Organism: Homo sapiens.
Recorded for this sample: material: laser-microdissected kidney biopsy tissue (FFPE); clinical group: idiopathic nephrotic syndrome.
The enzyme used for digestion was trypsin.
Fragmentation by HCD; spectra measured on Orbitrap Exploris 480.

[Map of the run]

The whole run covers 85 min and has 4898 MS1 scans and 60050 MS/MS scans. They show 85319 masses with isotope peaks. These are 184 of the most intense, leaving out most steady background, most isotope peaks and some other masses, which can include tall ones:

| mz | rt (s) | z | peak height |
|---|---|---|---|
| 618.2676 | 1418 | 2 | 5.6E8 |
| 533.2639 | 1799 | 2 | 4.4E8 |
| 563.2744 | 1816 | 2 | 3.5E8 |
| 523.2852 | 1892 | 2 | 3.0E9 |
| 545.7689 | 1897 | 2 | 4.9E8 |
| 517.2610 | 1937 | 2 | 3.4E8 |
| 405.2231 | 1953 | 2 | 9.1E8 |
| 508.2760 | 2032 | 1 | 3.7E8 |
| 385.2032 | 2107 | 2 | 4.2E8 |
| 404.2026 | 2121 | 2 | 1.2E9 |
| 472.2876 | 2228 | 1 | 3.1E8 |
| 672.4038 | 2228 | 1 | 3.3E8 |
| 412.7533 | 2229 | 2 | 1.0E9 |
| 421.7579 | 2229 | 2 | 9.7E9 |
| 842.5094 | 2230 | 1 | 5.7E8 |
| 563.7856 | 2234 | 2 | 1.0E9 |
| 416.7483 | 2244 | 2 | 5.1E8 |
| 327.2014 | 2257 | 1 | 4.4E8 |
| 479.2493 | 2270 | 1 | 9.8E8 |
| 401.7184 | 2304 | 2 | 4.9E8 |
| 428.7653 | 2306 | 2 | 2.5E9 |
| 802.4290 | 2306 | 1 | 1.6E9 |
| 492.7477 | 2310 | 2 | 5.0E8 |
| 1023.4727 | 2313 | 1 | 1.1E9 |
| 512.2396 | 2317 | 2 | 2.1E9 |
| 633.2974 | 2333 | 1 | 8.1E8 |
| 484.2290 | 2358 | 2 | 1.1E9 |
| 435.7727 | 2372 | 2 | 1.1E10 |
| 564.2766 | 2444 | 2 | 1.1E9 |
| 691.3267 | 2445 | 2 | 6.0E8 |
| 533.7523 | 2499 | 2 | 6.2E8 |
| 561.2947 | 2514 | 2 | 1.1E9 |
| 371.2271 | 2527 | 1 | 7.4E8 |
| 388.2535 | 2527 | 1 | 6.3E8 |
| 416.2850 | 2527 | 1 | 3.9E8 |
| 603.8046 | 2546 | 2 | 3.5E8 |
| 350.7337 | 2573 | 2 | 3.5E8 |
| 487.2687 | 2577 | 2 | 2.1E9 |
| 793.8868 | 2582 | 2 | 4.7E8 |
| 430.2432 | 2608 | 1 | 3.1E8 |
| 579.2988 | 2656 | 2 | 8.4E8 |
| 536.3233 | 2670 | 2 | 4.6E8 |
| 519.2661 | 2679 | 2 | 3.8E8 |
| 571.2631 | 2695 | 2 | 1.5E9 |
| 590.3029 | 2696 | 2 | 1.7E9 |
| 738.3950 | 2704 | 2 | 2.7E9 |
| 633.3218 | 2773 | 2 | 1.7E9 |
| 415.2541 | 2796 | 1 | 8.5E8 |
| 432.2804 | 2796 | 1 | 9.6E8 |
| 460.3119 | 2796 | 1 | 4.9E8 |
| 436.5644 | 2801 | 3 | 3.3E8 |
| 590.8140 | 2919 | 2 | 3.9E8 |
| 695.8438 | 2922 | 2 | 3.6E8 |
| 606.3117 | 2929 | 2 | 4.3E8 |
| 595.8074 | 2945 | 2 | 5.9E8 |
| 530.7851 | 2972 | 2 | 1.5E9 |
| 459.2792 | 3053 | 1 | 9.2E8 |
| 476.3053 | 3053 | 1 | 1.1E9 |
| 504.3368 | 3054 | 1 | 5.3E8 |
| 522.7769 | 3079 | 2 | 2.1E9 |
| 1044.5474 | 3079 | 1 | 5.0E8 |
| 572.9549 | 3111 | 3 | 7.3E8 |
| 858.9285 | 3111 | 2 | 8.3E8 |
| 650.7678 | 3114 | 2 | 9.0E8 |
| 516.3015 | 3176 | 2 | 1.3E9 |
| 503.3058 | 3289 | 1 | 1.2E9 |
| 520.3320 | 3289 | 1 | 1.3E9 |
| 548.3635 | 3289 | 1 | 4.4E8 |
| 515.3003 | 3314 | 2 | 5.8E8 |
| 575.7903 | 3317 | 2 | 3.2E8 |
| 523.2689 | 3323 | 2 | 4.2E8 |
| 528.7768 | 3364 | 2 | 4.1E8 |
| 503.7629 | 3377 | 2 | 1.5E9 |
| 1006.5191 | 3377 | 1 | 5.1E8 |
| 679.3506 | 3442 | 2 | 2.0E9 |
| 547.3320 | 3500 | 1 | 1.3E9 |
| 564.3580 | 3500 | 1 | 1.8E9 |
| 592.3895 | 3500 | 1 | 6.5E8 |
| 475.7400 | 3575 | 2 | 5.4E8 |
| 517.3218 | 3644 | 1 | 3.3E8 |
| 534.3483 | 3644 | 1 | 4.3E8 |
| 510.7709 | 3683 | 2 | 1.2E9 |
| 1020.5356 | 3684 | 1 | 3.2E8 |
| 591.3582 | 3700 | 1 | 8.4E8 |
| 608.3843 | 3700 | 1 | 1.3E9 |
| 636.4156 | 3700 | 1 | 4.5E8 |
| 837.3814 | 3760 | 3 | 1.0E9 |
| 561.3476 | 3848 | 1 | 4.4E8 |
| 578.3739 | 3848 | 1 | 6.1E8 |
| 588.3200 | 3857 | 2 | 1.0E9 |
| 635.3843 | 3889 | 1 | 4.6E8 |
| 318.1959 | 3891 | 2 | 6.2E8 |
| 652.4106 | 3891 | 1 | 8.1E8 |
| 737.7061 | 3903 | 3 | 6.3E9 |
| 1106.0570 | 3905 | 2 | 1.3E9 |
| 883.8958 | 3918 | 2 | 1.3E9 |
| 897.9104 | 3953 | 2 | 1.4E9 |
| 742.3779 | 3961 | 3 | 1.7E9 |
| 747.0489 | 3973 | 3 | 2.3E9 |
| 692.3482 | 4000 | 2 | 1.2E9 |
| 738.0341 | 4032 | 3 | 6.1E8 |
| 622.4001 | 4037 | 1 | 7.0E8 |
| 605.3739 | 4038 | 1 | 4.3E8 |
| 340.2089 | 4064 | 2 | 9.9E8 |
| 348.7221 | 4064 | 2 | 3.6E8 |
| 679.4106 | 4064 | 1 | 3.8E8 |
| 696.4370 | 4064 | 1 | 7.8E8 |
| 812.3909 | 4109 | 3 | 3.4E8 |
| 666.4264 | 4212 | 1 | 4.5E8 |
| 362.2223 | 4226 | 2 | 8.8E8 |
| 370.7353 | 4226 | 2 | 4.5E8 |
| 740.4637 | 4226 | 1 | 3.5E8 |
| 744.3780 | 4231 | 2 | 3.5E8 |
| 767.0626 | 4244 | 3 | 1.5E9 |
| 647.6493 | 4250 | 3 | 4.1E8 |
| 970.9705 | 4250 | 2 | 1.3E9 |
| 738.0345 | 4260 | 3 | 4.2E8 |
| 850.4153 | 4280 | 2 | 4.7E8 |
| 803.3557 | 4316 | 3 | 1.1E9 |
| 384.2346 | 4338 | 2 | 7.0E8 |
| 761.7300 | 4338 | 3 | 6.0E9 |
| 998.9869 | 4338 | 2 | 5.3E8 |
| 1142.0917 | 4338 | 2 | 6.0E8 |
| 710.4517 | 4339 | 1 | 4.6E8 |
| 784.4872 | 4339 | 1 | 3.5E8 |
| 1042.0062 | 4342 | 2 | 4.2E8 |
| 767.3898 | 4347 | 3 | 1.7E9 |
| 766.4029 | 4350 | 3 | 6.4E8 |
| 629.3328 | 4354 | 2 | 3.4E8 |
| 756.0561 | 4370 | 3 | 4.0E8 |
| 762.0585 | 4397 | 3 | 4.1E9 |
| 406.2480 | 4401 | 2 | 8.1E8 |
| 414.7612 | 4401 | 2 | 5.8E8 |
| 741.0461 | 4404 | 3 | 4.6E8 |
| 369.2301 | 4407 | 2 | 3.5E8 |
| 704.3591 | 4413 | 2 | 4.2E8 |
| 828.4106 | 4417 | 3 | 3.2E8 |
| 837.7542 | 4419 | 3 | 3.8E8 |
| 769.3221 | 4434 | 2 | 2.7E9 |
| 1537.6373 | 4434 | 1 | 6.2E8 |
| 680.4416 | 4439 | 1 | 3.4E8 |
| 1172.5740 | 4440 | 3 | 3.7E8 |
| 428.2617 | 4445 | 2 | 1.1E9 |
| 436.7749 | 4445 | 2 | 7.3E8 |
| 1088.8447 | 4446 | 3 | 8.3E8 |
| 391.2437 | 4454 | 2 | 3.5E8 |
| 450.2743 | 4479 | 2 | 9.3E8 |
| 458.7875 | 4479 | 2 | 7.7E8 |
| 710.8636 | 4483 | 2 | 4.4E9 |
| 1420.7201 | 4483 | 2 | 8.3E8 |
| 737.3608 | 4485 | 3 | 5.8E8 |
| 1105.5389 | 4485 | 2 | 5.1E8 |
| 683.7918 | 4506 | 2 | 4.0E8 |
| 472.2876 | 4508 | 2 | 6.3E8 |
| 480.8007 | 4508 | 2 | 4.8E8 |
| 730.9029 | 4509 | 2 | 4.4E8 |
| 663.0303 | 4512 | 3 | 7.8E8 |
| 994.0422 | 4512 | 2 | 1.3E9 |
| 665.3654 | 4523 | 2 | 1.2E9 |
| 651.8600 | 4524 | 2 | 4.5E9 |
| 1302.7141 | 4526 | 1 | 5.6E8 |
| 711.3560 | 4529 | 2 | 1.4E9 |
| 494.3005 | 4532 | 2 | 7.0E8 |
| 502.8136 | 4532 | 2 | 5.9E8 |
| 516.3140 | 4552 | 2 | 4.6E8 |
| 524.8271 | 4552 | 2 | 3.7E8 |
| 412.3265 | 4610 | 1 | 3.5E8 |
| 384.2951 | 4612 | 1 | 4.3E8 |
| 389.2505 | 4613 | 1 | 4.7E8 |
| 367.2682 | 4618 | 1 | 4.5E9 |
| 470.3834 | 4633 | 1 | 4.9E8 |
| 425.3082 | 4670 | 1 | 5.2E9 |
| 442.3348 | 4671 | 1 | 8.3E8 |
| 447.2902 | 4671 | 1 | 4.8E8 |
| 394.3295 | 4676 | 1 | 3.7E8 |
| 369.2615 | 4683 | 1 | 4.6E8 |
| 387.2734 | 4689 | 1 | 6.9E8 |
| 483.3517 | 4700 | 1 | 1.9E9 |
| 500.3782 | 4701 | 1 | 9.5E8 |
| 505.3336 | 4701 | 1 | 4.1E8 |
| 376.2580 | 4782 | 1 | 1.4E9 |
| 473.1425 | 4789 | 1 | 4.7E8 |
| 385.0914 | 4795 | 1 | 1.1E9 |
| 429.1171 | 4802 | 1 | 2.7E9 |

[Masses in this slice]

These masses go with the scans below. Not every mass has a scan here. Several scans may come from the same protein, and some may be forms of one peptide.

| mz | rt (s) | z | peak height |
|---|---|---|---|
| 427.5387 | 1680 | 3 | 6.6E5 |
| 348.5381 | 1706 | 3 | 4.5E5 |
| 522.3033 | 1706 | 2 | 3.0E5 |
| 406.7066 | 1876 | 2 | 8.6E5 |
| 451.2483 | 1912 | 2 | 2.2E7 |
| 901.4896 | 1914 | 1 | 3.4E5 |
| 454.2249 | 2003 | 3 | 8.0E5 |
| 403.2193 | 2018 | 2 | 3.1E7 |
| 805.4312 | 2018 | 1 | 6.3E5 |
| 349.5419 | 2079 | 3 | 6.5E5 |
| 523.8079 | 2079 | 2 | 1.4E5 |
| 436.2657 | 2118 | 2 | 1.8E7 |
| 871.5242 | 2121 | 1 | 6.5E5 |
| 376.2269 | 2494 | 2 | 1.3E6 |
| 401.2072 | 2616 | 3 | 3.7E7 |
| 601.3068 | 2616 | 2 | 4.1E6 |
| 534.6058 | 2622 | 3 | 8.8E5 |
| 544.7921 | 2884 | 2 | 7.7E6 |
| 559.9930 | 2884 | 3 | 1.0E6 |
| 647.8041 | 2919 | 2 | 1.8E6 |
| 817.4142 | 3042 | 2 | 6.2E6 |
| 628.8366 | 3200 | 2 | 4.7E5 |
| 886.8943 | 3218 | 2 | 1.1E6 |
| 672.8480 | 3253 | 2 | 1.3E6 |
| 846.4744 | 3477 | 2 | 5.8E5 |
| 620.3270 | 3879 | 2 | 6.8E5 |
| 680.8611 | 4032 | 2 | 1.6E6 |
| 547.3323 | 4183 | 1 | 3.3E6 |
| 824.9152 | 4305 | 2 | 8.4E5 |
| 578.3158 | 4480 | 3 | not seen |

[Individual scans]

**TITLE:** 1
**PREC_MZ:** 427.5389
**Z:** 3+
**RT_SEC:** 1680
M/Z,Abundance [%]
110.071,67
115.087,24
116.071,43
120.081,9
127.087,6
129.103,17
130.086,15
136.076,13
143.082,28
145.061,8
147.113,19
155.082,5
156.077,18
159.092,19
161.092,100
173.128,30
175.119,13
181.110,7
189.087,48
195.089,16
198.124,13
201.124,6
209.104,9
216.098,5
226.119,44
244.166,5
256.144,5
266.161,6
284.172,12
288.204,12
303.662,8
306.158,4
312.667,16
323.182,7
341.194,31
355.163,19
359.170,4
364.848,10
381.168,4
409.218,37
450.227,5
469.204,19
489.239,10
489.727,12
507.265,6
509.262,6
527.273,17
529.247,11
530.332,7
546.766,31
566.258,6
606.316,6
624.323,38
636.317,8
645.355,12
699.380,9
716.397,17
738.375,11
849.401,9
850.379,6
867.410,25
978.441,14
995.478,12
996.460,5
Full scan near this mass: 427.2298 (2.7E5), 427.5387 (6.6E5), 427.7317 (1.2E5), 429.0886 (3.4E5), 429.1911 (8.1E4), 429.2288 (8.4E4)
Ion assignments: [(110.071, "Imm-H"), (129.103, "y1-H2O"), (130.086, "y1-NH3"), (147.113, "y1"), (159.092, "Imm-W"), (161.092, "a2"), (189.087, "b2"), (195.089, "int GH"), (198.124, "int PQ-CO"), (226.119, "int PQ"), (266.161, "y2-H2O"), (284.172, "y2"), (312.667, "y5^2"), (323.182, "y3-H2O"), (341.194, "y3"), (355.163, "int PQE"), (364.848, "y9^3"), (381.168, "int WGH"), (469.204, "int PQEN"), (489.239, "y8-H2O^2"), (489.727, "y8-NH3^2"), (509.262, "y4-H2O"), (527.273, "y4"), (546.766, "y9^2"), (566.258, "int PQENP"), (624.323, "y5"), (738.375, "y6"), (849.401, "y7-H2O"), (850.379, "y7-NH3"), (867.410, "y7"), (978.441, "y8-NH3"), (995.478, "y8")]
Rank 1: TSPQENPWGHK
P(correct): 99%
Source protein: Diamine oxidase [copper-containing] (AOC1, P19801)

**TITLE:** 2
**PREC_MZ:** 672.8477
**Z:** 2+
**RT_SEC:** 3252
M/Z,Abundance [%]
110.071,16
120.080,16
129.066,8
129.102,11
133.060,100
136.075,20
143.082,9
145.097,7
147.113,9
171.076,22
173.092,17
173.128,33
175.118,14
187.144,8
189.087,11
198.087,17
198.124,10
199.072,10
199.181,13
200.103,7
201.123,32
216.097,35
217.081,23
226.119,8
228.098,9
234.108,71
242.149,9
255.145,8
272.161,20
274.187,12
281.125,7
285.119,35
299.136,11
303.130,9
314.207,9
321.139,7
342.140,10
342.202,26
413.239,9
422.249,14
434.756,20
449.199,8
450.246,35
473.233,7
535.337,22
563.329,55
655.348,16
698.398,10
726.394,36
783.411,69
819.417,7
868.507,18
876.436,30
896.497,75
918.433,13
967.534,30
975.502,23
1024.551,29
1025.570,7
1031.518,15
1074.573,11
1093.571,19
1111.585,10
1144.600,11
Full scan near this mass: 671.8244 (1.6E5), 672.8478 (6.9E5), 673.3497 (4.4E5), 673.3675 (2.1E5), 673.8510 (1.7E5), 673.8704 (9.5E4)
Ion assignments: [(110.071, "Imm-H"), (129.066, "b2"), (133.060, "y1"), (136.075, "Imm-Y"), (171.076, "int ST-H2O"), (189.087, "int ST"), (216.097, "y2-H2O"), (217.081, "y2-NH3"), (234.108, "y2"), (242.149, "b3"), (303.130, "y3-H2O"), (321.139, "y3"), (422.249, "a5"), (449.199, "y5"), (450.246, "b5"), (535.337, "a6"), (563.329, "b6"), (698.398, "a7"), (726.394, "b7"), (783.411, "b8"), (868.507, "a9"), (896.497, "b9"), (967.534, "b10"), (1024.551, "b11"), (1093.571, "b12-H2O"), (1111.585, "b12")]
Rank 1: AGIAHLYGIAGSTN
P(correct): 99%
Source protein: Fructose-1,6-bisphosphatase 1 (FBP1, P09467)

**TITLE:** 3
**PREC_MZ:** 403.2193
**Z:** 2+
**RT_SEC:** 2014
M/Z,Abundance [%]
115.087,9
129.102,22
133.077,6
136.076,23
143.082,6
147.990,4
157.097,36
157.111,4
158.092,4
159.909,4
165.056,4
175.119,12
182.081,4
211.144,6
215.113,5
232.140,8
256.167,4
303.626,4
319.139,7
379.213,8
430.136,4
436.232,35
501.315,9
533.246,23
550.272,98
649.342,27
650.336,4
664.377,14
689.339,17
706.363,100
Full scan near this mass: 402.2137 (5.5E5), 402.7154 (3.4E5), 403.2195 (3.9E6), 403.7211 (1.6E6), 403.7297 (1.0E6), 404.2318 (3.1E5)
Ion assignments: [(129.102, "a2"), (157.097, "b2"), (158.092, "y1-NH3"), (175.119, "y1"), (215.113, "y2-NH3"), (232.140, "y2"), (256.167, "b3"), (319.139, "int NGF"), (379.213, "y3"), (436.232, "y4"), (533.246, "y5-NH3"), (550.272, "y5"), (649.342, "y6"), (689.339, "y7-NH3"), (706.363, "y7")]
Rank 1: VGVNGFGR
P(correct): 99%
Source protein: Glyceraldehyde-3-phosphate dehydrogenase (GAPDH, P04406)

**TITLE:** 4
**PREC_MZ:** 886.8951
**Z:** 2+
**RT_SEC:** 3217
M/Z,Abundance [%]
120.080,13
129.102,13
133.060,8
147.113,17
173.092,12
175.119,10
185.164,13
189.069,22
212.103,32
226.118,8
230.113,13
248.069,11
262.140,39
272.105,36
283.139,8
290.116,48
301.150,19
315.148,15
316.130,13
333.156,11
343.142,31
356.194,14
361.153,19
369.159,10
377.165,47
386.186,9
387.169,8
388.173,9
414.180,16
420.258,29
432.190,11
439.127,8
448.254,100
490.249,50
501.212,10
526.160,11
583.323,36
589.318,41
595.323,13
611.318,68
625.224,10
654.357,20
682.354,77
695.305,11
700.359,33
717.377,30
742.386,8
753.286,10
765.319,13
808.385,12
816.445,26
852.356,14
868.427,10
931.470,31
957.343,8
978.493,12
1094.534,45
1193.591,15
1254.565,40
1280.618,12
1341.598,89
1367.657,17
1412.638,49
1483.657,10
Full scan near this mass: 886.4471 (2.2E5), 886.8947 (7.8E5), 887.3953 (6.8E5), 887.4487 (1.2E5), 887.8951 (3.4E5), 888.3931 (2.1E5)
Ion assignments: [(129.102, "y1-H2O"), (147.113, "y1"), (173.092, "int TA"), (189.069, "b2"), (212.103, "int GTA-H2O"), (230.113, "int GTA"), (248.069, "int SC[Carbamidomethyl]"), (262.140, "y2"), (272.105, "b3-H2O"), (290.116, "b3"), (301.150, "int GTAA"), (333.156, "a4"), (343.142, "b4-H2O"), (361.153, "b4"), (377.165, "y3"), (414.180, "b5-H2O"), (432.190, "b5"), (439.127, "int C[Carbamidomethyl]YD"), (490.249, "y4"), (501.212, "b6-H2O"), (526.160, "int SC[Carbamidomethyl]YD"), (589.318, "y5"), (717.377, "y6"), (816.445, "y7"), (931.470, "y8"), (957.343, "b9"), (1094.534, "y9"), (1254.565, "y10"), (1341.598, "y11"), (1412.638, "y12"), (1483.657, "y13")]
Rank 1: MGTAASC[Carbamidomethyl]YDVQVIDDK
P(correct): 99%
Source protein: Acyl-coenzyme A synthetase ACSM2B, mitochondrial (ACSM2B, Q68CK6)

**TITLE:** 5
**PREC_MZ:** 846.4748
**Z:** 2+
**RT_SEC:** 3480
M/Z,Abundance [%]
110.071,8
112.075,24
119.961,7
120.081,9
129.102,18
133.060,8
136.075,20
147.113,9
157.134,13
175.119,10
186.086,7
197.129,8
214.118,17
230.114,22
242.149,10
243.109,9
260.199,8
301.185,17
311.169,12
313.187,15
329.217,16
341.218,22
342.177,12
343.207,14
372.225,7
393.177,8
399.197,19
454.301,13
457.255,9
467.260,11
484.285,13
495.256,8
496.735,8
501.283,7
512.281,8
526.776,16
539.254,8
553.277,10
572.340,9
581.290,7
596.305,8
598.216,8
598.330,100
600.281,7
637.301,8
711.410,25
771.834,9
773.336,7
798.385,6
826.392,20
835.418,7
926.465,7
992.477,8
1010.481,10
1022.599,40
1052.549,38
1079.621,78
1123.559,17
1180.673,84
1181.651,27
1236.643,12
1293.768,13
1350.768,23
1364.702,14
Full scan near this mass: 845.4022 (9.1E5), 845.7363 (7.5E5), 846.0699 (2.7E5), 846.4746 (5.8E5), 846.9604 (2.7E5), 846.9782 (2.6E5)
Ion assignments: [(129.102, "a1"), (175.119, "y1"), (186.086, "int GQ"), (214.118, "b2"), (243.109, "int GQG"), (342.177, "b3"), (343.207, "y3"), (399.197, "b4"), (484.285, "a5"), (495.256, "b5-NH3"), (501.283, "y5"), (512.281, "b5"), (596.305, "b6-NH3"), (598.330, "y6"), (711.410, "y7"), (1022.599, "y10"), (1079.621, "y11"), (1180.673, "y12"), (1293.768, "y13"), (1350.768, "y14")]
Rank 1: K[Formyl]GQGLTGPTLLPGTPAR
P(correct): 90%
Source protein: Peroxisomal bifunctional enzyme (EHHADH, Q08426)

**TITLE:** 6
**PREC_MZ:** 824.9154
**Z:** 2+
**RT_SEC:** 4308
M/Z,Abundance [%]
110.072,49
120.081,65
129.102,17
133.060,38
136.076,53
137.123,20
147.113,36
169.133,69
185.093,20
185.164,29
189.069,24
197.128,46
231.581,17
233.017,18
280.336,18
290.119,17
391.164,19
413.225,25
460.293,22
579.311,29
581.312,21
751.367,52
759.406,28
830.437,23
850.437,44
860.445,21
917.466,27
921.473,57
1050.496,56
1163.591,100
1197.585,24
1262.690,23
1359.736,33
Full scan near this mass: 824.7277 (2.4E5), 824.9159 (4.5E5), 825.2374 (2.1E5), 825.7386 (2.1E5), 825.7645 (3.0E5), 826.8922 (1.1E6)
Ion assignments: [(120.081, "Imm-F"), (129.102, "y1-H2O"), (147.113, "y1"), (169.133, "int PV-CO"), (189.069, "b2"), (197.128, "int PV"), (290.119, "b3"), (579.311, "y5"), (581.312, "b6-H2O"), (751.367, "y7"), (759.406, "y15^2"), (850.437, "y8"), (921.473, "y9"), (1050.496, "y10"), (1163.591, "y11"), (1262.690, "y12"), (1359.736, "y13")]
Rank 1: MGTPVLEAVGDGEFVK
P(correct): 99%
Source protein: Phosphoenolpyruvate carboxykinase, cytosolic [GTP] (PCK1, P35558)

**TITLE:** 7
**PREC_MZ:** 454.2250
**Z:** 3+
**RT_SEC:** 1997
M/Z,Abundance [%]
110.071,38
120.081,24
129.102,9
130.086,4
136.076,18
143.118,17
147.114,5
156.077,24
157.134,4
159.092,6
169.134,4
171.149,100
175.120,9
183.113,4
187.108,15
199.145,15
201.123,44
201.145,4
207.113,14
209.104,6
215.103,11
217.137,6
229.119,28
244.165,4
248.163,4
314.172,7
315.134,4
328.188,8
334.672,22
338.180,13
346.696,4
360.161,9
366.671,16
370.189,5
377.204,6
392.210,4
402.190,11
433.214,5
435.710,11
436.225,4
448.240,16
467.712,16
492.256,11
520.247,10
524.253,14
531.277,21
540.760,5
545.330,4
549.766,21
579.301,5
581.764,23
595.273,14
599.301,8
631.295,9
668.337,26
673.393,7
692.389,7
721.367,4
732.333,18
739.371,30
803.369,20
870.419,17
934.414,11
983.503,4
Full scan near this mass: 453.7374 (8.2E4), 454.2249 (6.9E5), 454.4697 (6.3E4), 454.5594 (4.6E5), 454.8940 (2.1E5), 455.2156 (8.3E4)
Ion assignments: [(110.071, "Imm-H"), (171.149, "a2"), (199.145, "b2"), (314.172, "b3"), (328.188, "int VDL"), (334.672, "y6-CH4SO^2"), (360.161, "int DLM"), (366.671, "y6^2"), (370.189, "y7-CH4SO^2"), (377.204, "y3"), (402.190, "y7^2"), (435.710, "y8-CH4SO^2"), (448.240, "y4"), (467.712, "y8^2"), (492.256, "y9-CH4SO^2"), (524.253, "y9^2"), (531.277, "y5-CH4SO"), (549.766, "y10-CH4SO^2"), (581.764, "y10^2"), (595.273, "y5"), (599.301, "y11-CH4SO^2"), (631.295, "y11^2"), (668.337, "y6-CH4SO"), (732.333, "y6"), (739.371, "y7-CH4SO"), (803.369, "y7"), (870.419, "y8-CH4SO"), (934.414, "y8"), (983.503, "y9-CH4SO")]
Rank 1: VVDLMAHM[Oxidation]ASK[Methyl]E
P(correct): 60%
Other contenders: VVDLMAHM[Oxidation]ASKE[Methyl] (30%)
Source protein: Glyceraldehyde-3-phosphate dehydrogenase (GAPDH, P04406)

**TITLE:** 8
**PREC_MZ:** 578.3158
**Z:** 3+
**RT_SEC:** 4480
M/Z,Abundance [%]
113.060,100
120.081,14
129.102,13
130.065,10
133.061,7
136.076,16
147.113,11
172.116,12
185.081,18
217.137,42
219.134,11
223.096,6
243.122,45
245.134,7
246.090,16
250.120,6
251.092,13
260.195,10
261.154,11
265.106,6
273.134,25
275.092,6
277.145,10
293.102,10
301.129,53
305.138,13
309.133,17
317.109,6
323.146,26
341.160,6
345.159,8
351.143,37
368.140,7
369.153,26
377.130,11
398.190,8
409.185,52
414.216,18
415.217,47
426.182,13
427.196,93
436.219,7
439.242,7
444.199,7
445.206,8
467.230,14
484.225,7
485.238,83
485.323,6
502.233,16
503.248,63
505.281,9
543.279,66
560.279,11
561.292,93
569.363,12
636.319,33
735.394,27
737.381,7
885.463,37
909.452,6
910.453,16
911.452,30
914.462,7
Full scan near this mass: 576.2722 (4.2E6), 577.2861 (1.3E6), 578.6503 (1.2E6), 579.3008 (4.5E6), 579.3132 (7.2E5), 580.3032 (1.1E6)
Ion assignments: [(129.102, "y1-H2O"), (147.113, "y1"), (260.195, "y2"), (505.281, "y4"), (569.363, "b5"), (636.319, "y5"), (735.394, "y6"), (737.381, "b13^2"), (885.463, "b8")]
Rank 1: KLDVLSNDLVMNMLK
P(correct): 90%
Source protein: Fructose-1,6-bisphosphatase 1 (FBP1, P09467)

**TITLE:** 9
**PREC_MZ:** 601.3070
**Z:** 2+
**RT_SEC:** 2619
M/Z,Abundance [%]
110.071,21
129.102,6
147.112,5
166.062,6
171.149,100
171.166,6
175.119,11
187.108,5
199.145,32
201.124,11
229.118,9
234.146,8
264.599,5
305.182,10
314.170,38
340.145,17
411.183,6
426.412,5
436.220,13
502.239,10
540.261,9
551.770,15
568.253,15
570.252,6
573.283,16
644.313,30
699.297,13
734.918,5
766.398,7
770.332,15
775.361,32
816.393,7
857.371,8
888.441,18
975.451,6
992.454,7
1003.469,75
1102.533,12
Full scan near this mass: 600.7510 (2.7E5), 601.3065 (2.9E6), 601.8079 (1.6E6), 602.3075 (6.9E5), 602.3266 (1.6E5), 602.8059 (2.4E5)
Ion assignments: [(110.071, "Imm-H"), (129.102, "y1-H2O"), (147.112, "y1"), (171.149, "a2"), (199.145, "b2"), (201.124, "int DL-CO"), (229.118, "int DL"), (234.146, "y2"), (305.182, "y3"), (314.170, "b3"), (340.145, "int MAH"), (411.183, "int AHMA"), (436.220, "y4"), (502.239, "y9^2"), (551.770, "y10^2"), (573.283, "y5"), (644.313, "y6"), (766.398, "b7"), (775.361, "y7"), (888.441, "y8"), (1003.469, "y9"), (1102.533, "y10")]
Rank 1: VVDLMAHMASK
P(correct): 99%
Source protein: Glyceraldehyde-3-phosphate dehydrogenase (GAPDH, P04406)

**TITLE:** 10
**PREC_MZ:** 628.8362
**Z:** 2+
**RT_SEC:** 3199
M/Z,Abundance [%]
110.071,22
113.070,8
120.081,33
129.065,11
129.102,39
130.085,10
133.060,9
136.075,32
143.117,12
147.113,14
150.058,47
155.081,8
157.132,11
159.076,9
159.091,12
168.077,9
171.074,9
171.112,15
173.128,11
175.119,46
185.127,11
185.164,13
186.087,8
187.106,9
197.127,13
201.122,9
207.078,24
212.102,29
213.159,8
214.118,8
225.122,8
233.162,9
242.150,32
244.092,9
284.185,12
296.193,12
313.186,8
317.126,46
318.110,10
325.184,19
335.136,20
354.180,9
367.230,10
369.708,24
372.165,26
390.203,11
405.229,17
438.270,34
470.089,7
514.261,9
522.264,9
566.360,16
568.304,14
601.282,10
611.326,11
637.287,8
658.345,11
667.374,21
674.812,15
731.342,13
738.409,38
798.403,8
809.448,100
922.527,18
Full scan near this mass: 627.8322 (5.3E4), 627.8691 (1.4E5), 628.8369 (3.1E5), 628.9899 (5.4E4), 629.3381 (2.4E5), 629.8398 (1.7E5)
Ion assignments: [(150.058, "y1"), (207.078, "y2"), (242.150, "int VAA"), (244.092, "b2"), (296.193, "int PVV"), (313.186, "int AIQ"), (317.126, "y3-H2O"), (318.110, "y3-NH3"), (325.184, "b6-H2O^2"), (335.136, "y3"), (354.180, "b3-H2O"), (367.230, "int PVVA"), (369.708, "b7^2"), (405.229, "b8^2"), (438.270, "int PVVAA"), (568.304, "b5"), (667.374, "b6"), (738.409, "b7"), (809.448, "b8"), (922.527, "b9")]
Rank 1: NEKPVVAAIQGM
P(correct): 99%
Source protein: Peroxisomal bifunctional enzyme (EHHADH, Q08426)

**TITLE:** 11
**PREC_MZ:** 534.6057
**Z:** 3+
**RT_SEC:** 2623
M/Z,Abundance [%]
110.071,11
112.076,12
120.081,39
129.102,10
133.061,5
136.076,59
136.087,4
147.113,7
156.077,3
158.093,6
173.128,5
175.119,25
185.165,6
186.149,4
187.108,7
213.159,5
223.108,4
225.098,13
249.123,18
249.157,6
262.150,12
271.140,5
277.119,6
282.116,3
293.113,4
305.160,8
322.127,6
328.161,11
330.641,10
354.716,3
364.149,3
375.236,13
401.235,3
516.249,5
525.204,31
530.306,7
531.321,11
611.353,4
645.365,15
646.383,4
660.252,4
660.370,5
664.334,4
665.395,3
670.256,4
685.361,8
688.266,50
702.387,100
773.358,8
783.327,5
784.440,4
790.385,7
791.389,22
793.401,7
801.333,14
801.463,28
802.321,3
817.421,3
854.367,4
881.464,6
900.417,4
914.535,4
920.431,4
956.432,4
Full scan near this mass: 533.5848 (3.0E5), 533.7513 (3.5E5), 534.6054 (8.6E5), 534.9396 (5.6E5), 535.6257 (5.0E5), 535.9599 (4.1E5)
Ion assignments: [(110.071, "Imm-H"), (136.076, "Imm-Y"), (158.093, "y1-NH3"), (175.119, "y1"), (185.165, "int LV-CO"), (213.159, "int LV"), (225.098, "b2"), (262.150, "y2"), (271.140, "int NK[Formyl]"), (282.116, "b3"), (328.161, "int GNK[Formyl]"), (375.236, "y3"), (401.235, "y7^2"), (525.204, "b5"), (530.306, "y9-H2O^2"), (531.321, "y4"), (645.365, "y5"), (670.256, "b6-H2O"), (685.361, "y6-NH3"), (688.266, "b6"), (702.387, "y6"), (783.327, "b7-H2O"), (784.440, "y7-NH3"), (801.463, "y7"), (900.417, "b8"), (914.535, "y8")]
Rank 1: SHGQDYLVGNK[Formyl]LSR
P(correct): 90%
Source protein: Glutathione S-transferase A1 (GSTA1, P08263) (or a close relative)

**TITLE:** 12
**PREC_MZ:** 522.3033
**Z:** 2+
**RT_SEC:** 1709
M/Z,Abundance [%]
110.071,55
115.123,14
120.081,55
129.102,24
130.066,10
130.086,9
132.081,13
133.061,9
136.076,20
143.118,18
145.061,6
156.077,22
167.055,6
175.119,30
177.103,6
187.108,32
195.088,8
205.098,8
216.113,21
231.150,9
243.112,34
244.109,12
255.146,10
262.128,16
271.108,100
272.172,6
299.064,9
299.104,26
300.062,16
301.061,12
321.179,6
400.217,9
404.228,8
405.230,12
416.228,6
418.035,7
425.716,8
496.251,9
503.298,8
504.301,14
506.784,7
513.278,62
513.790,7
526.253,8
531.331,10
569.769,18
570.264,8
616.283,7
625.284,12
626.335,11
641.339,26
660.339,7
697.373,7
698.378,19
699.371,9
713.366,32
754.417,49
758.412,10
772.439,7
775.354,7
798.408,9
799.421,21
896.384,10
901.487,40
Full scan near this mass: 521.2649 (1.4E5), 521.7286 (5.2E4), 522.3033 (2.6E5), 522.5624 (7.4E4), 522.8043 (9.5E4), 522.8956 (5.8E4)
Ion assignments: [(115.123, "a1"), (120.081, "Imm-F"), (175.119, "y1"), (255.146, "y2-NH3"), (272.172, "y2"), (416.228, "y4"), (496.251, "y5-NH3"), (513.278, "y5"), (513.790, "precursor-NH3^2"), (531.331, "b4"), (641.339, "y6"), (754.417, "y7"), (772.439, "b7"), (901.487, "y8")]
Rank 1: K[Methyl]FLQPGSPR
P(correct): 90%
Source protein: Glutathione S-transferase A1 (GSTA1, P08263) (or a close relative)

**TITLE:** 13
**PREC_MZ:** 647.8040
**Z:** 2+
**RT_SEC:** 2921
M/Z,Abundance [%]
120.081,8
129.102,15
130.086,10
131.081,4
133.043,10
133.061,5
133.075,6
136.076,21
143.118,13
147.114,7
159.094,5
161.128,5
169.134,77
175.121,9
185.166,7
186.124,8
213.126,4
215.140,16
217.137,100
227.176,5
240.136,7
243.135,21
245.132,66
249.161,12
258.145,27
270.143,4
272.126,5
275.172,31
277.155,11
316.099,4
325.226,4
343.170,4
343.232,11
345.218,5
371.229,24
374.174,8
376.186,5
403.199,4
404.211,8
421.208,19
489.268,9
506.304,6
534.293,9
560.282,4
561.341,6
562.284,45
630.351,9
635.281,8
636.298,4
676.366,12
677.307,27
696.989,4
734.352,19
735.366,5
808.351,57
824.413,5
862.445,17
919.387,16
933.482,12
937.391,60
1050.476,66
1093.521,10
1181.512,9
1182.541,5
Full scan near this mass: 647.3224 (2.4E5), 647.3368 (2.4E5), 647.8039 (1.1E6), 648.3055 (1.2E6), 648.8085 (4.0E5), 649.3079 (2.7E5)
Ion assignments: [(143.118, "y1-H2O"), (161.128, "y1"), (215.140, "int IE-CO"), (217.137, "a2"), (243.135, "int IE"), (245.132, "b2"), (258.145, "y2-NH3"), (275.172, "y2"), (374.174, "int MIE"), (404.211, "y3"), (562.284, "y5"), (677.307, "y6"), (808.351, "y7"), (919.387, "y8-H2O"), (937.391, "y8"), (1050.476, "y9"), (1181.512, "y10")]
Rank 1: LMIEMDGTENK[Methyl]
P(correct): 50%
Source protein: Alpha-enolase (ENO1, P06733), if the peptide is right

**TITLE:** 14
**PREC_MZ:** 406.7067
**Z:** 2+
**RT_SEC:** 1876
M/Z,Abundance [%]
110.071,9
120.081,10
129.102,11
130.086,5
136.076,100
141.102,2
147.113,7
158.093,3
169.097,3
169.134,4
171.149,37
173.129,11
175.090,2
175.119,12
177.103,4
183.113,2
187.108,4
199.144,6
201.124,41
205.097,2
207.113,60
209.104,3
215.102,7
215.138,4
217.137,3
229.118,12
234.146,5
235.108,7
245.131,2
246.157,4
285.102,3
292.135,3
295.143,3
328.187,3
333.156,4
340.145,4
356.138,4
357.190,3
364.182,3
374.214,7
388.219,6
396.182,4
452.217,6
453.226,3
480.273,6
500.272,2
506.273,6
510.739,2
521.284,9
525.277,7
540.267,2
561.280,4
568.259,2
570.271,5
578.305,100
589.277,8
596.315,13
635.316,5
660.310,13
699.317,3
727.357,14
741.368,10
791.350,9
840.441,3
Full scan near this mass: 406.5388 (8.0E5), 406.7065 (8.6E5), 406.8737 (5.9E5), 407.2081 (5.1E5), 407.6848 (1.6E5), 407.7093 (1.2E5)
Ion assignments: [(120.081, "Imm-F"), (136.076, "Imm-Y"), (158.093, "y1-NH3"), (175.119, "y1"), (177.103, "int GF-CO"), (205.097, "int GF"), (207.113, "a2"), (235.108, "b2"), (246.157, "y2"), (333.156, "int GFQ"), (357.190, "y3-NH3"), (374.214, "y3"), (521.284, "y4"), (561.280, "y5-NH3"), (578.305, "y5"), (741.368, "y6")]
Rank 1: AYGFQAR
P(correct): 99%
Source protein: Solute carrier family 23 member 1 (SLC23A1, Q9UHI7)

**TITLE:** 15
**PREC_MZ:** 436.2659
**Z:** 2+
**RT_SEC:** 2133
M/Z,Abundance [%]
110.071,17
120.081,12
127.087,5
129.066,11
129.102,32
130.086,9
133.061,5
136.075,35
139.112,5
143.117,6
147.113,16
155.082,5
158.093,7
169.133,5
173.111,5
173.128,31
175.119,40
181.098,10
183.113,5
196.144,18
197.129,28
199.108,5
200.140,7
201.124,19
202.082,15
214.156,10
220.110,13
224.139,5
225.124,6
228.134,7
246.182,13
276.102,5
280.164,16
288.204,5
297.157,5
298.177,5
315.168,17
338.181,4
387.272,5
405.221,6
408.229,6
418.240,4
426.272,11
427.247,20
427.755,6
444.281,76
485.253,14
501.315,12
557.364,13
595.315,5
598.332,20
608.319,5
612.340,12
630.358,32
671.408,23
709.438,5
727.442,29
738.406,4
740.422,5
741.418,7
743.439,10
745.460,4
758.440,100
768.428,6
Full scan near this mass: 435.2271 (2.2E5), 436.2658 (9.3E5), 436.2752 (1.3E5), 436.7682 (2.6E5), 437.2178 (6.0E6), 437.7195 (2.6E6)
Ion assignments: [(129.102, "y1-H2O"), (130.086, "y1-NH3"), (147.113, "y1"), (173.128, "a2"), (181.098, "int PT-H2O"), (183.113, "b2-H2O"), (199.108, "int PT"), (200.140, "int NL-CO"), (201.124, "b2"), (202.082, "int SN"), (228.134, "int NL"), (246.182, "y2"), (280.164, "int PTV-H2O"), (297.157, "b3-H2O"), (298.177, "int PTV"), (315.168, "b3"), (426.272, "y4-H2O"), (427.755, "precursor-NH3^2"), (444.281, "y4"), (557.364, "y5"), (671.408, "y6"), (741.418, "y7-NH3"), (758.440, "y7")]
Rank 1: ISNLPTVK
P(correct): 99%
Source protein: Glutathione S-transferase A1 (GSTA1, P08263) (or a close relative)

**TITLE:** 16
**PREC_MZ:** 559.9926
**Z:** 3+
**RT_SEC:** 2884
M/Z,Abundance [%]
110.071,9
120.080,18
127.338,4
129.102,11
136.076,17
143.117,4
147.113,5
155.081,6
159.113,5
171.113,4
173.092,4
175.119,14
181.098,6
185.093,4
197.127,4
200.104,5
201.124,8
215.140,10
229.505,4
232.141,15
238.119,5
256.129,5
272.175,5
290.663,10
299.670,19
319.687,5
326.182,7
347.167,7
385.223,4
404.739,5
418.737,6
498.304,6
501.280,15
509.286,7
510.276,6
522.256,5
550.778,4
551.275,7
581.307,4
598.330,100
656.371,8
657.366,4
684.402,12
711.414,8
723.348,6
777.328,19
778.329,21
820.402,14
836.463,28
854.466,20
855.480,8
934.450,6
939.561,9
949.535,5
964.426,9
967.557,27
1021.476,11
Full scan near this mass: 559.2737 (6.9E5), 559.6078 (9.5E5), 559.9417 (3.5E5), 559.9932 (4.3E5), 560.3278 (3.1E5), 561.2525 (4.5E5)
Against scan 5, the neutral mass is about 13.98 Da lighter. Recurring here: that scan's y1, y5, y6 and y7. Shifted by that mass: that scan's b4 to 385.223, b5 to 498.304.
Ion assignments: [(143.117, "int GL-CO"), (155.081, "int GP"), (171.113, "int GL"), (175.119, "y1"), (197.127, "int LT-H2O"), (215.140, "int LT"), (238.119, "int TGP-H2O"), (256.129, "int TGP"), (290.663, "y6-H2O^2"), (299.670, "y6^2"), (319.687, "b7-H2O^2"), (326.182, "y3-NH3"), (385.223, "b4"), (418.737, "b9-H2O^2"), (498.304, "b5"), (501.280, "y5"), (581.307, "y6-NH3"), (598.330, "y6"), (656.371, "b7"), (711.414, "y7"), (836.463, "b9-H2O"), (854.466, "b9"), (939.561, "a10"), (949.535, "b10-H2O"), (967.557, "b10")]
Rank 1: K[Methyl]GQGLTGPTLLPGTPAR
P(correct): 85%
Source protein: Peroxisomal bifunctional enzyme (EHHADH, Q08426)

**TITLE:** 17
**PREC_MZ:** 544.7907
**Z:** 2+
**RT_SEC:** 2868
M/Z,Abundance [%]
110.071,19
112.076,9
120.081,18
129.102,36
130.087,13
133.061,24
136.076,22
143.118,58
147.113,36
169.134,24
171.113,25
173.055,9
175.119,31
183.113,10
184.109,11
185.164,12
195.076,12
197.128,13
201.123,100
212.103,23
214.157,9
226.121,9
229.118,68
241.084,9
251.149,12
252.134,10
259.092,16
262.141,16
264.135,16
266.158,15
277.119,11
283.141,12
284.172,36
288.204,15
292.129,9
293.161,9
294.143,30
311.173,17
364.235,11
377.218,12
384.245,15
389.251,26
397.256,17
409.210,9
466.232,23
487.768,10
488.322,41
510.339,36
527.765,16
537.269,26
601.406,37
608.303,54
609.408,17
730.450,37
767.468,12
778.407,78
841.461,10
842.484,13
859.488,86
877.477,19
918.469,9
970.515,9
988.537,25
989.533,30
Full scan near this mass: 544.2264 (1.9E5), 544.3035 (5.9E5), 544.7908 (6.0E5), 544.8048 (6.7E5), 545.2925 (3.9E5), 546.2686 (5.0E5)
Ion assignments: [(120.081, "Imm-F"), (129.102, "y1-H2O"), (130.087, "y1-NH3"), (147.113, "y1"), (184.109, "a2"), (195.076, "b2-NH3"), (212.103, "b2"), (262.141, "y2"), (293.161, "b3-H2O"), (294.143, "b3-NH3"), (311.173, "b3"), (409.210, "y3"), (466.232, "y4"), (487.768, "y10^2"), (537.269, "y5"), (608.303, "y6"), (778.407, "y8"), (877.477, "y9")]
Rank 1: NPVGIAAGFDK
P(correct): 99%
Source protein: Dihydroorotate dehydrogenase (quinone), mitochondrial (DHODH, Q02127)
Probable co-eluting peptide: VEEEIVTLR (2+), giving y1 175.119, b2 229.118, y2 288.204, y3 389.251, y4 488.322, y5 601.406, y6 730.450, y7 859.488, y8 988.537

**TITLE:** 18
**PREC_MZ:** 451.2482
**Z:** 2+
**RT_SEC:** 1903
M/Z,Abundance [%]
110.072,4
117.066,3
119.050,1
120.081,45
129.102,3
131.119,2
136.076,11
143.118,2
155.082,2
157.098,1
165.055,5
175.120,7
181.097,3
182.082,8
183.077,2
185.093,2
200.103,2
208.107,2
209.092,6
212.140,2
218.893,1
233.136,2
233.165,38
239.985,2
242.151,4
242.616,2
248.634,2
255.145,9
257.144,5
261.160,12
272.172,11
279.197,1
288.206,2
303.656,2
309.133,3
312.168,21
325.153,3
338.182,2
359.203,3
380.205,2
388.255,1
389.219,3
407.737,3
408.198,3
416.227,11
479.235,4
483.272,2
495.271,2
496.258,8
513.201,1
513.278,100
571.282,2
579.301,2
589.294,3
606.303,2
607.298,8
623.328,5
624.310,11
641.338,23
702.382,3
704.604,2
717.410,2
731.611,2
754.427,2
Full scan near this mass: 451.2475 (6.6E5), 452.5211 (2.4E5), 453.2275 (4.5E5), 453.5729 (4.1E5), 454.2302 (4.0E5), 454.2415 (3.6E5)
Relative to scan 12, this peptide measures about 142.11 Da lighter. Recurring here: that scan's y1, y2, y4, y5, y6 and y7. Moved by the same mass: that scan's b4 to 389.219 (b3 here).
Ion assignments: [(120.081, "Imm-F"), (155.082, "int PG"), (157.098, "int SP-CO"), (175.120, "y1"), (185.093, "int SP"), (200.103, "y4-NH3^2"), (233.165, "a2"), (242.151, "int LQ"), (255.145, "y2-NH3"), (257.144, "y5^2"), (261.160, "b2"), (272.172, "y2"), (312.168, "y6-H2O^2"), (359.203, "y3"), (389.219, "b3"), (416.227, "y4"), (495.271, "y5-H2O"), (496.258, "y5-NH3"), (513.278, "y5"), (623.328, "y6-H2O"), (624.310, "y6-NH3"), (641.338, "y6"), (754.427, "y7")]
Rank 1: FLQPGSPR
P(correct): 99%
Source protein: Glutathione S-transferase A1 (GSTA1, P08263) (or a close relative)

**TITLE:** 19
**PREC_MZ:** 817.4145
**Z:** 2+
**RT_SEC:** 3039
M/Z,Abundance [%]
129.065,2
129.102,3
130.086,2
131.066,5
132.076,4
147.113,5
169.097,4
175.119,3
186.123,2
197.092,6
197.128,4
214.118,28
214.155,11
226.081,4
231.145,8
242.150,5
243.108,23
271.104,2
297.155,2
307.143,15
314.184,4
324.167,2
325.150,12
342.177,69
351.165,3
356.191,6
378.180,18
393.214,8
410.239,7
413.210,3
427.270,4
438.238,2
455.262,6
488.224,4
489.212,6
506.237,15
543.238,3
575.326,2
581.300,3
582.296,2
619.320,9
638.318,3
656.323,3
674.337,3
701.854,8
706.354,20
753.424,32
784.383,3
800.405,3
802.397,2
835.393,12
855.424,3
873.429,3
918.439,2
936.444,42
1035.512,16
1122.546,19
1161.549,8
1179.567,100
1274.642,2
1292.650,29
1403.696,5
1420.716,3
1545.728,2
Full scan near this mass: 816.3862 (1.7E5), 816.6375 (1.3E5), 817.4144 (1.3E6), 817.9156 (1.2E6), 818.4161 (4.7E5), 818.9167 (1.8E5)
Ion assignments: [(129.102, "y1-H2O"), (130.086, "y1-NH3"), (147.113, "y1"), (186.123, "a2"), (197.092, "b2-NH3"), (214.118, "b2"), (214.155, "int QI-CO"), (242.150, "int QI"), (243.108, "int NQ"), (307.143, "y2"), (314.184, "a3"), (324.167, "b3-H2O"), (325.150, "b3-NH3"), (342.177, "b3"), (356.191, "int NQI"), (378.180, "y3"), (438.238, "b4-NH3"), (455.262, "b4"), (488.224, "y4-H2O"), (489.212, "y4-NH3"), (506.237, "y4"), (581.300, "b6-H2O"), (619.320, "y5"), (638.318, "y12-NH3^2"), (701.854, "y13-H2O^2"), (706.354, "y6"), (835.393, "y7"), (918.439, "y8-H2O"), (936.444, "y8"), (1035.512, "y9"), (1122.546, "y10"), (1161.549, "y11-H2O"), (1179.567, "y11"), (1274.642, "y12-H2O"), (1292.650, "y12"), (1420.716, "y13")]
Rank 1: VNQIGSVTESLQAC[Carbamidomethyl]K
P(correct): 95%
Source protein: Alpha-enolase (ENO1, P06733) (or a close relative)

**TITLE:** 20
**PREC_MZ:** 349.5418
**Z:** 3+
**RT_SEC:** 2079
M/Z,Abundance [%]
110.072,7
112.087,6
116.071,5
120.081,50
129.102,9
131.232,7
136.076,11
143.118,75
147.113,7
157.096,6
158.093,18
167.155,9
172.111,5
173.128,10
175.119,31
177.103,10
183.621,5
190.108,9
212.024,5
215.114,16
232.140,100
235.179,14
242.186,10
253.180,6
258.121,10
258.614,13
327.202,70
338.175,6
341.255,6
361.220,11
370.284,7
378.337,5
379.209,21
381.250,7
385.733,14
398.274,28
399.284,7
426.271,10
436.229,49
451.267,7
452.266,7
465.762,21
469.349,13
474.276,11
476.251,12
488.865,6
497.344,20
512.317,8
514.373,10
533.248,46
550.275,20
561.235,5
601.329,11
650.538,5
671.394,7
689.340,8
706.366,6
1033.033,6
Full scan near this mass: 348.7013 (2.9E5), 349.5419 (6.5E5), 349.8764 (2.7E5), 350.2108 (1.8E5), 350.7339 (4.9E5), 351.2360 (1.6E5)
Relative to scan 3, the neutral mass is about 241.18 Da heavier. Recurring here: that scan's y1, y2, y3, y4, y5 and y7. Shifted by that mass: scan 3's b2 to 398.274 (b4 here), b3 to 497.344 (b5 here).
Ion assignments: [(112.087, "Imm-R-NH3"), (120.081, "Imm-F"), (129.102, "int VG-CO"), (157.096, "int VG"), (158.093, "y1-NH3"), (175.119, "y1"), (190.108, "y3^2"), (215.114, "y2-NH3"), (232.140, "y2"), (242.186, "b2"), (341.255, "b3"), (370.284, "a4"), (379.209, "y3"), (381.250, "b4-NH3"), (398.274, "b4"), (436.229, "y4"), (465.762, "y9-NH3^2"), (469.349, "a5"), (474.276, "y9^2"), (497.344, "b5"), (533.248, "y5-NH3"), (550.275, "y5"), (689.340, "y7-NH3"), (706.366, "y7")]
Rank 1: VK[Methyl]VGVNGFGR
P(correct): 90%
Source protein: Glyceraldehyde-3-phosphate dehydrogenase (GAPDH, P04406)

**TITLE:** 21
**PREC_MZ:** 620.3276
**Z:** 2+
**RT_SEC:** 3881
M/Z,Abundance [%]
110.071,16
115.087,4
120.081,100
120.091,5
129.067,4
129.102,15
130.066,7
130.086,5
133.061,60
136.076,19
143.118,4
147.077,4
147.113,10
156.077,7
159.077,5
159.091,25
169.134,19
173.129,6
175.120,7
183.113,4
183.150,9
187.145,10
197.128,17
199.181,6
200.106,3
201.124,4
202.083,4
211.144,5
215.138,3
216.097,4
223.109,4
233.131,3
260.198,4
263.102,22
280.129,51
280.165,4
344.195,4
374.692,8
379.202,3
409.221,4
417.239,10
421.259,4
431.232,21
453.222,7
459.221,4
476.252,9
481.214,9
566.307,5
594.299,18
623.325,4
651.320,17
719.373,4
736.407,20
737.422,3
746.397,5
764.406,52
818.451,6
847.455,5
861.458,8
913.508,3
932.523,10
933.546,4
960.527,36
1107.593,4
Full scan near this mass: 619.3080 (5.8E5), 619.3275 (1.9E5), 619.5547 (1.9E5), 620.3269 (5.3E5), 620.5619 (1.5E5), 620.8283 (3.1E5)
Ion assignments: [(110.071, "Imm-H"), (120.081, "Imm-F"), (133.061, "y1"), (169.134, "int PV-CO"), (183.150, "int LP-CO"), (197.128, "int PV"), (211.144, "int LP"), (263.102, "y2-NH3"), (280.129, "y2"), (344.195, "int PVF"), (379.202, "y3"), (409.221, "int THLG"), (421.259, "int HLGL"), (431.232, "b9^2"), (453.222, "a5"), (459.221, "y4-NH3"), (476.252, "y4"), (481.214, "b5"), (566.307, "a6"), (594.299, "b6"), (623.325, "a7"), (651.320, "b7"), (736.407, "a8"), (746.397, "b8-H2O"), (764.406, "b8"), (861.458, "b9"), (960.527, "b10"), (1107.593, "b11")]
Rank 1: GGQTHLGLPVFN
P(correct): 99%
Source protein: Succinate--CoA ligase [ADP/GDP-forming] subunit alpha, mitochondrial (SUCLG1, P53597)

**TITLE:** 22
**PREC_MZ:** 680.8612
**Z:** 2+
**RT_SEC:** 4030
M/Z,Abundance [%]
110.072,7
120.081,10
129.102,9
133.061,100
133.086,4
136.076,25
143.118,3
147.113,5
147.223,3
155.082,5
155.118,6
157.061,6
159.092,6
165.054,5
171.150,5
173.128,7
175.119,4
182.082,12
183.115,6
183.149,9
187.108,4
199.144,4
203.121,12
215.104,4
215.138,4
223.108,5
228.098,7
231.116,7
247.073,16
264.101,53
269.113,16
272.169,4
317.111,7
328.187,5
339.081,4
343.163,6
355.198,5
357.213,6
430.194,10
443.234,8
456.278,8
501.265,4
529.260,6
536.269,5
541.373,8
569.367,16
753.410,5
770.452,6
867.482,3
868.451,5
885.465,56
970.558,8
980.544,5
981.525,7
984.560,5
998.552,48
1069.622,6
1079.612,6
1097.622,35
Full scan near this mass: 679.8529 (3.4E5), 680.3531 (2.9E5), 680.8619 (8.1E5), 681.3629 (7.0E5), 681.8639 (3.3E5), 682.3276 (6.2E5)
Relative to scan 8, the neutral mass is about 372.22 Da lighter. Shared peaks include scan 8's b5 and b8. Moved by the same mass: scan 8's y4 to 133.061 (y1 here), y5 to 264.101 (y2 here).
Ion assignments: [(133.061, "y1"), (187.108, "int DV-CO"), (203.121, "int VM-CO"), (215.104, "int DV"), (231.116, "int VM"), (247.073, "y2-NH3"), (264.101, "y2"), (317.111, "int SND"), (328.187, "int LDV"), (343.163, "int NDL"), (357.213, "b3"), (430.194, "int LSND"), (443.234, "b8^2"), (456.278, "b4"), (541.373, "a5"), (569.367, "b5"), (753.410, "b7-NH3"), (868.451, "b8-NH3"), (885.465, "b8"), (970.558, "a9"), (980.544, "b9-H2O"), (981.525, "b9-NH3"), (998.552, "b9"), (1069.622, "a10"), (1079.612, "b10-H2O"), (1097.622, "b10")]
Rank 1: KLDVLSNDLVMN
P(correct): 99%
Source protein: Fructose-1,6-bisphosphatase 1 (FBP1, P09467)

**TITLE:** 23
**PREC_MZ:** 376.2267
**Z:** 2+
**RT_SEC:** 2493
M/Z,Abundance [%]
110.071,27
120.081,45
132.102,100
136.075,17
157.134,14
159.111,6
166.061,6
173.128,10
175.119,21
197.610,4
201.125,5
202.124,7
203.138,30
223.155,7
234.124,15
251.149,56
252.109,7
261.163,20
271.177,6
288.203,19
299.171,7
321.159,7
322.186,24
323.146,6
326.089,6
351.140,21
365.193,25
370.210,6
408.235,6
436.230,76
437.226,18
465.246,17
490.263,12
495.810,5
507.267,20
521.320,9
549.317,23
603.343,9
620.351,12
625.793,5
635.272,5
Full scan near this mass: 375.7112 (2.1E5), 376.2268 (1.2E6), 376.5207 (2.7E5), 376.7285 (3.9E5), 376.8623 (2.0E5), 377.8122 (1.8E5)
Ion assignments: [(110.071, "Imm-H"), (132.102, "y1"), (203.138, "y2"), (223.155, "a2"), (251.149, "b2"), (252.109, "int HN"), (299.171, "int NAL"), (323.146, "int HNA"), (365.193, "b3"), (370.210, "int NALA"), (408.235, "a4"), (436.230, "b4"), (521.320, "a5"), (549.317, "b5"), (620.351, "b6")]
Rank 1: LHNALAL
P(correct): 95%
Source protein: Peroxisomal bifunctional enzyme (EHHADH, Q08426)

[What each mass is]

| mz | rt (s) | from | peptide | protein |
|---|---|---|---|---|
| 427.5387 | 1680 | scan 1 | TSPQENPWGHK | AOC1 |
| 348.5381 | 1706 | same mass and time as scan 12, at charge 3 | K[Methyl]FLQPGSPR | GSTA1 (or a close relative) |
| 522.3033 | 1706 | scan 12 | K[Methyl]FLQPGSPR | GSTA1 (or a close relative) |
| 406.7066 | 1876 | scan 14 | AYGFQAR | SLC23A1 |
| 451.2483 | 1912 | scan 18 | FLQPGSPR | GSTA1 (or a close relative) |
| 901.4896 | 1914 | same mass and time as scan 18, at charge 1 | FLQPGSPR | GSTA1 (or a close relative) |
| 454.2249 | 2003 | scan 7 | VVDLMAHM[Oxidation]ASK[Methyl]E (site uncertain) | GAPDH |
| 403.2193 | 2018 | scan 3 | VGVNGFGR | GAPDH |
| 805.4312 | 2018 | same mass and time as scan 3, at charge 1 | VGVNGFGR | GAPDH |
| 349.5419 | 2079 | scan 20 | VK[Methyl]VGVNGFGR | GAPDH |
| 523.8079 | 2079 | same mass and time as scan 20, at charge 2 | VK[Methyl]VGVNGFGR | GAPDH |
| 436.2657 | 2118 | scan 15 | ISNLPTVK | GSTA1 (or a close relative) |
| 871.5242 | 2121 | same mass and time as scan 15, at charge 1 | ISNLPTVK | GSTA1 (or a close relative) |
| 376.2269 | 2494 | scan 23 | LHNALAL | EHHADH |
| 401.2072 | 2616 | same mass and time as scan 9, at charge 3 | VVDLMAHMASK | GAPDH |
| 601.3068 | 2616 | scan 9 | VVDLMAHMASK | GAPDH |
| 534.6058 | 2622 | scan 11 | SHGQDYLVGNK[Formyl]LSR | GSTA1 (or a close relative) |
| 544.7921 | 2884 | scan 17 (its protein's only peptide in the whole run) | NPVGIAAGFDK | DHODH (rests on one peptide) |
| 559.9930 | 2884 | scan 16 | K[Methyl]GQGLTGPTLLPGTPAR | EHHADH |
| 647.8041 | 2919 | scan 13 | LMIEMDGTENK[Methyl] (only a guess) | ENO1, if the peptide is right |
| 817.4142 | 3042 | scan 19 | VNQIGSVTESLQAC[Carbamidomethyl]K | ENO1 (or a close relative) |
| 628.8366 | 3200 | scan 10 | NEKPVVAAIQGM | EHHADH |
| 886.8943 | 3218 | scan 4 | MGTAASC[Carbamidomethyl]YDVQVIDDK | ACSM2B |
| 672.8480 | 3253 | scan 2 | AGIAHLYGIAGSTN | FBP1 |
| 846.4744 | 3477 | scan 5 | K[Formyl]GQGLTGPTLLPGTPAR | EHHADH |
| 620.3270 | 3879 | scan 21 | GGQTHLGLPVFN | SUCLG1 |
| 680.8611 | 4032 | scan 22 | KLDVLSNDLVMN | FBP1 |
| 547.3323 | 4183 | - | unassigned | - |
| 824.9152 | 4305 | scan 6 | MGTPVLEAVGDGEFVK | PCK1 |
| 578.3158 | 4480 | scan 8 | KLDVLSNDLVMNMLK | FBP1 |

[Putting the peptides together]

- Scans 2, 8 and 22: 3 peptides of Fructose-1,6-bisphosphatase 1 (FBP1, P09467). These scans cover residues 52-65 and 73-87 of its 338 residues.
- Scans 3, 7, 9 and 20: 4 peptides of Glyceraldehyde-3-phosphate dehydrogenase (GAPDH, P04406). These scans cover residues 4-13 and 324-335 of its 335 residues.
- Scans 5, 10, 16 and 23: 3 peptides of Peroxisomal bifunctional enzyme (EHHADH, Q08426). These scans cover residues 7-13, 86-97 and 535-551 of its 723 residues.
- Scans 11, 12, 15 and 18: 4 peptides of Glutathione S-transferase A1 (GSTA1, P08263). These scans cover residues 142-155 and 188-204 of its 222 residues. Each could also come from a close relative.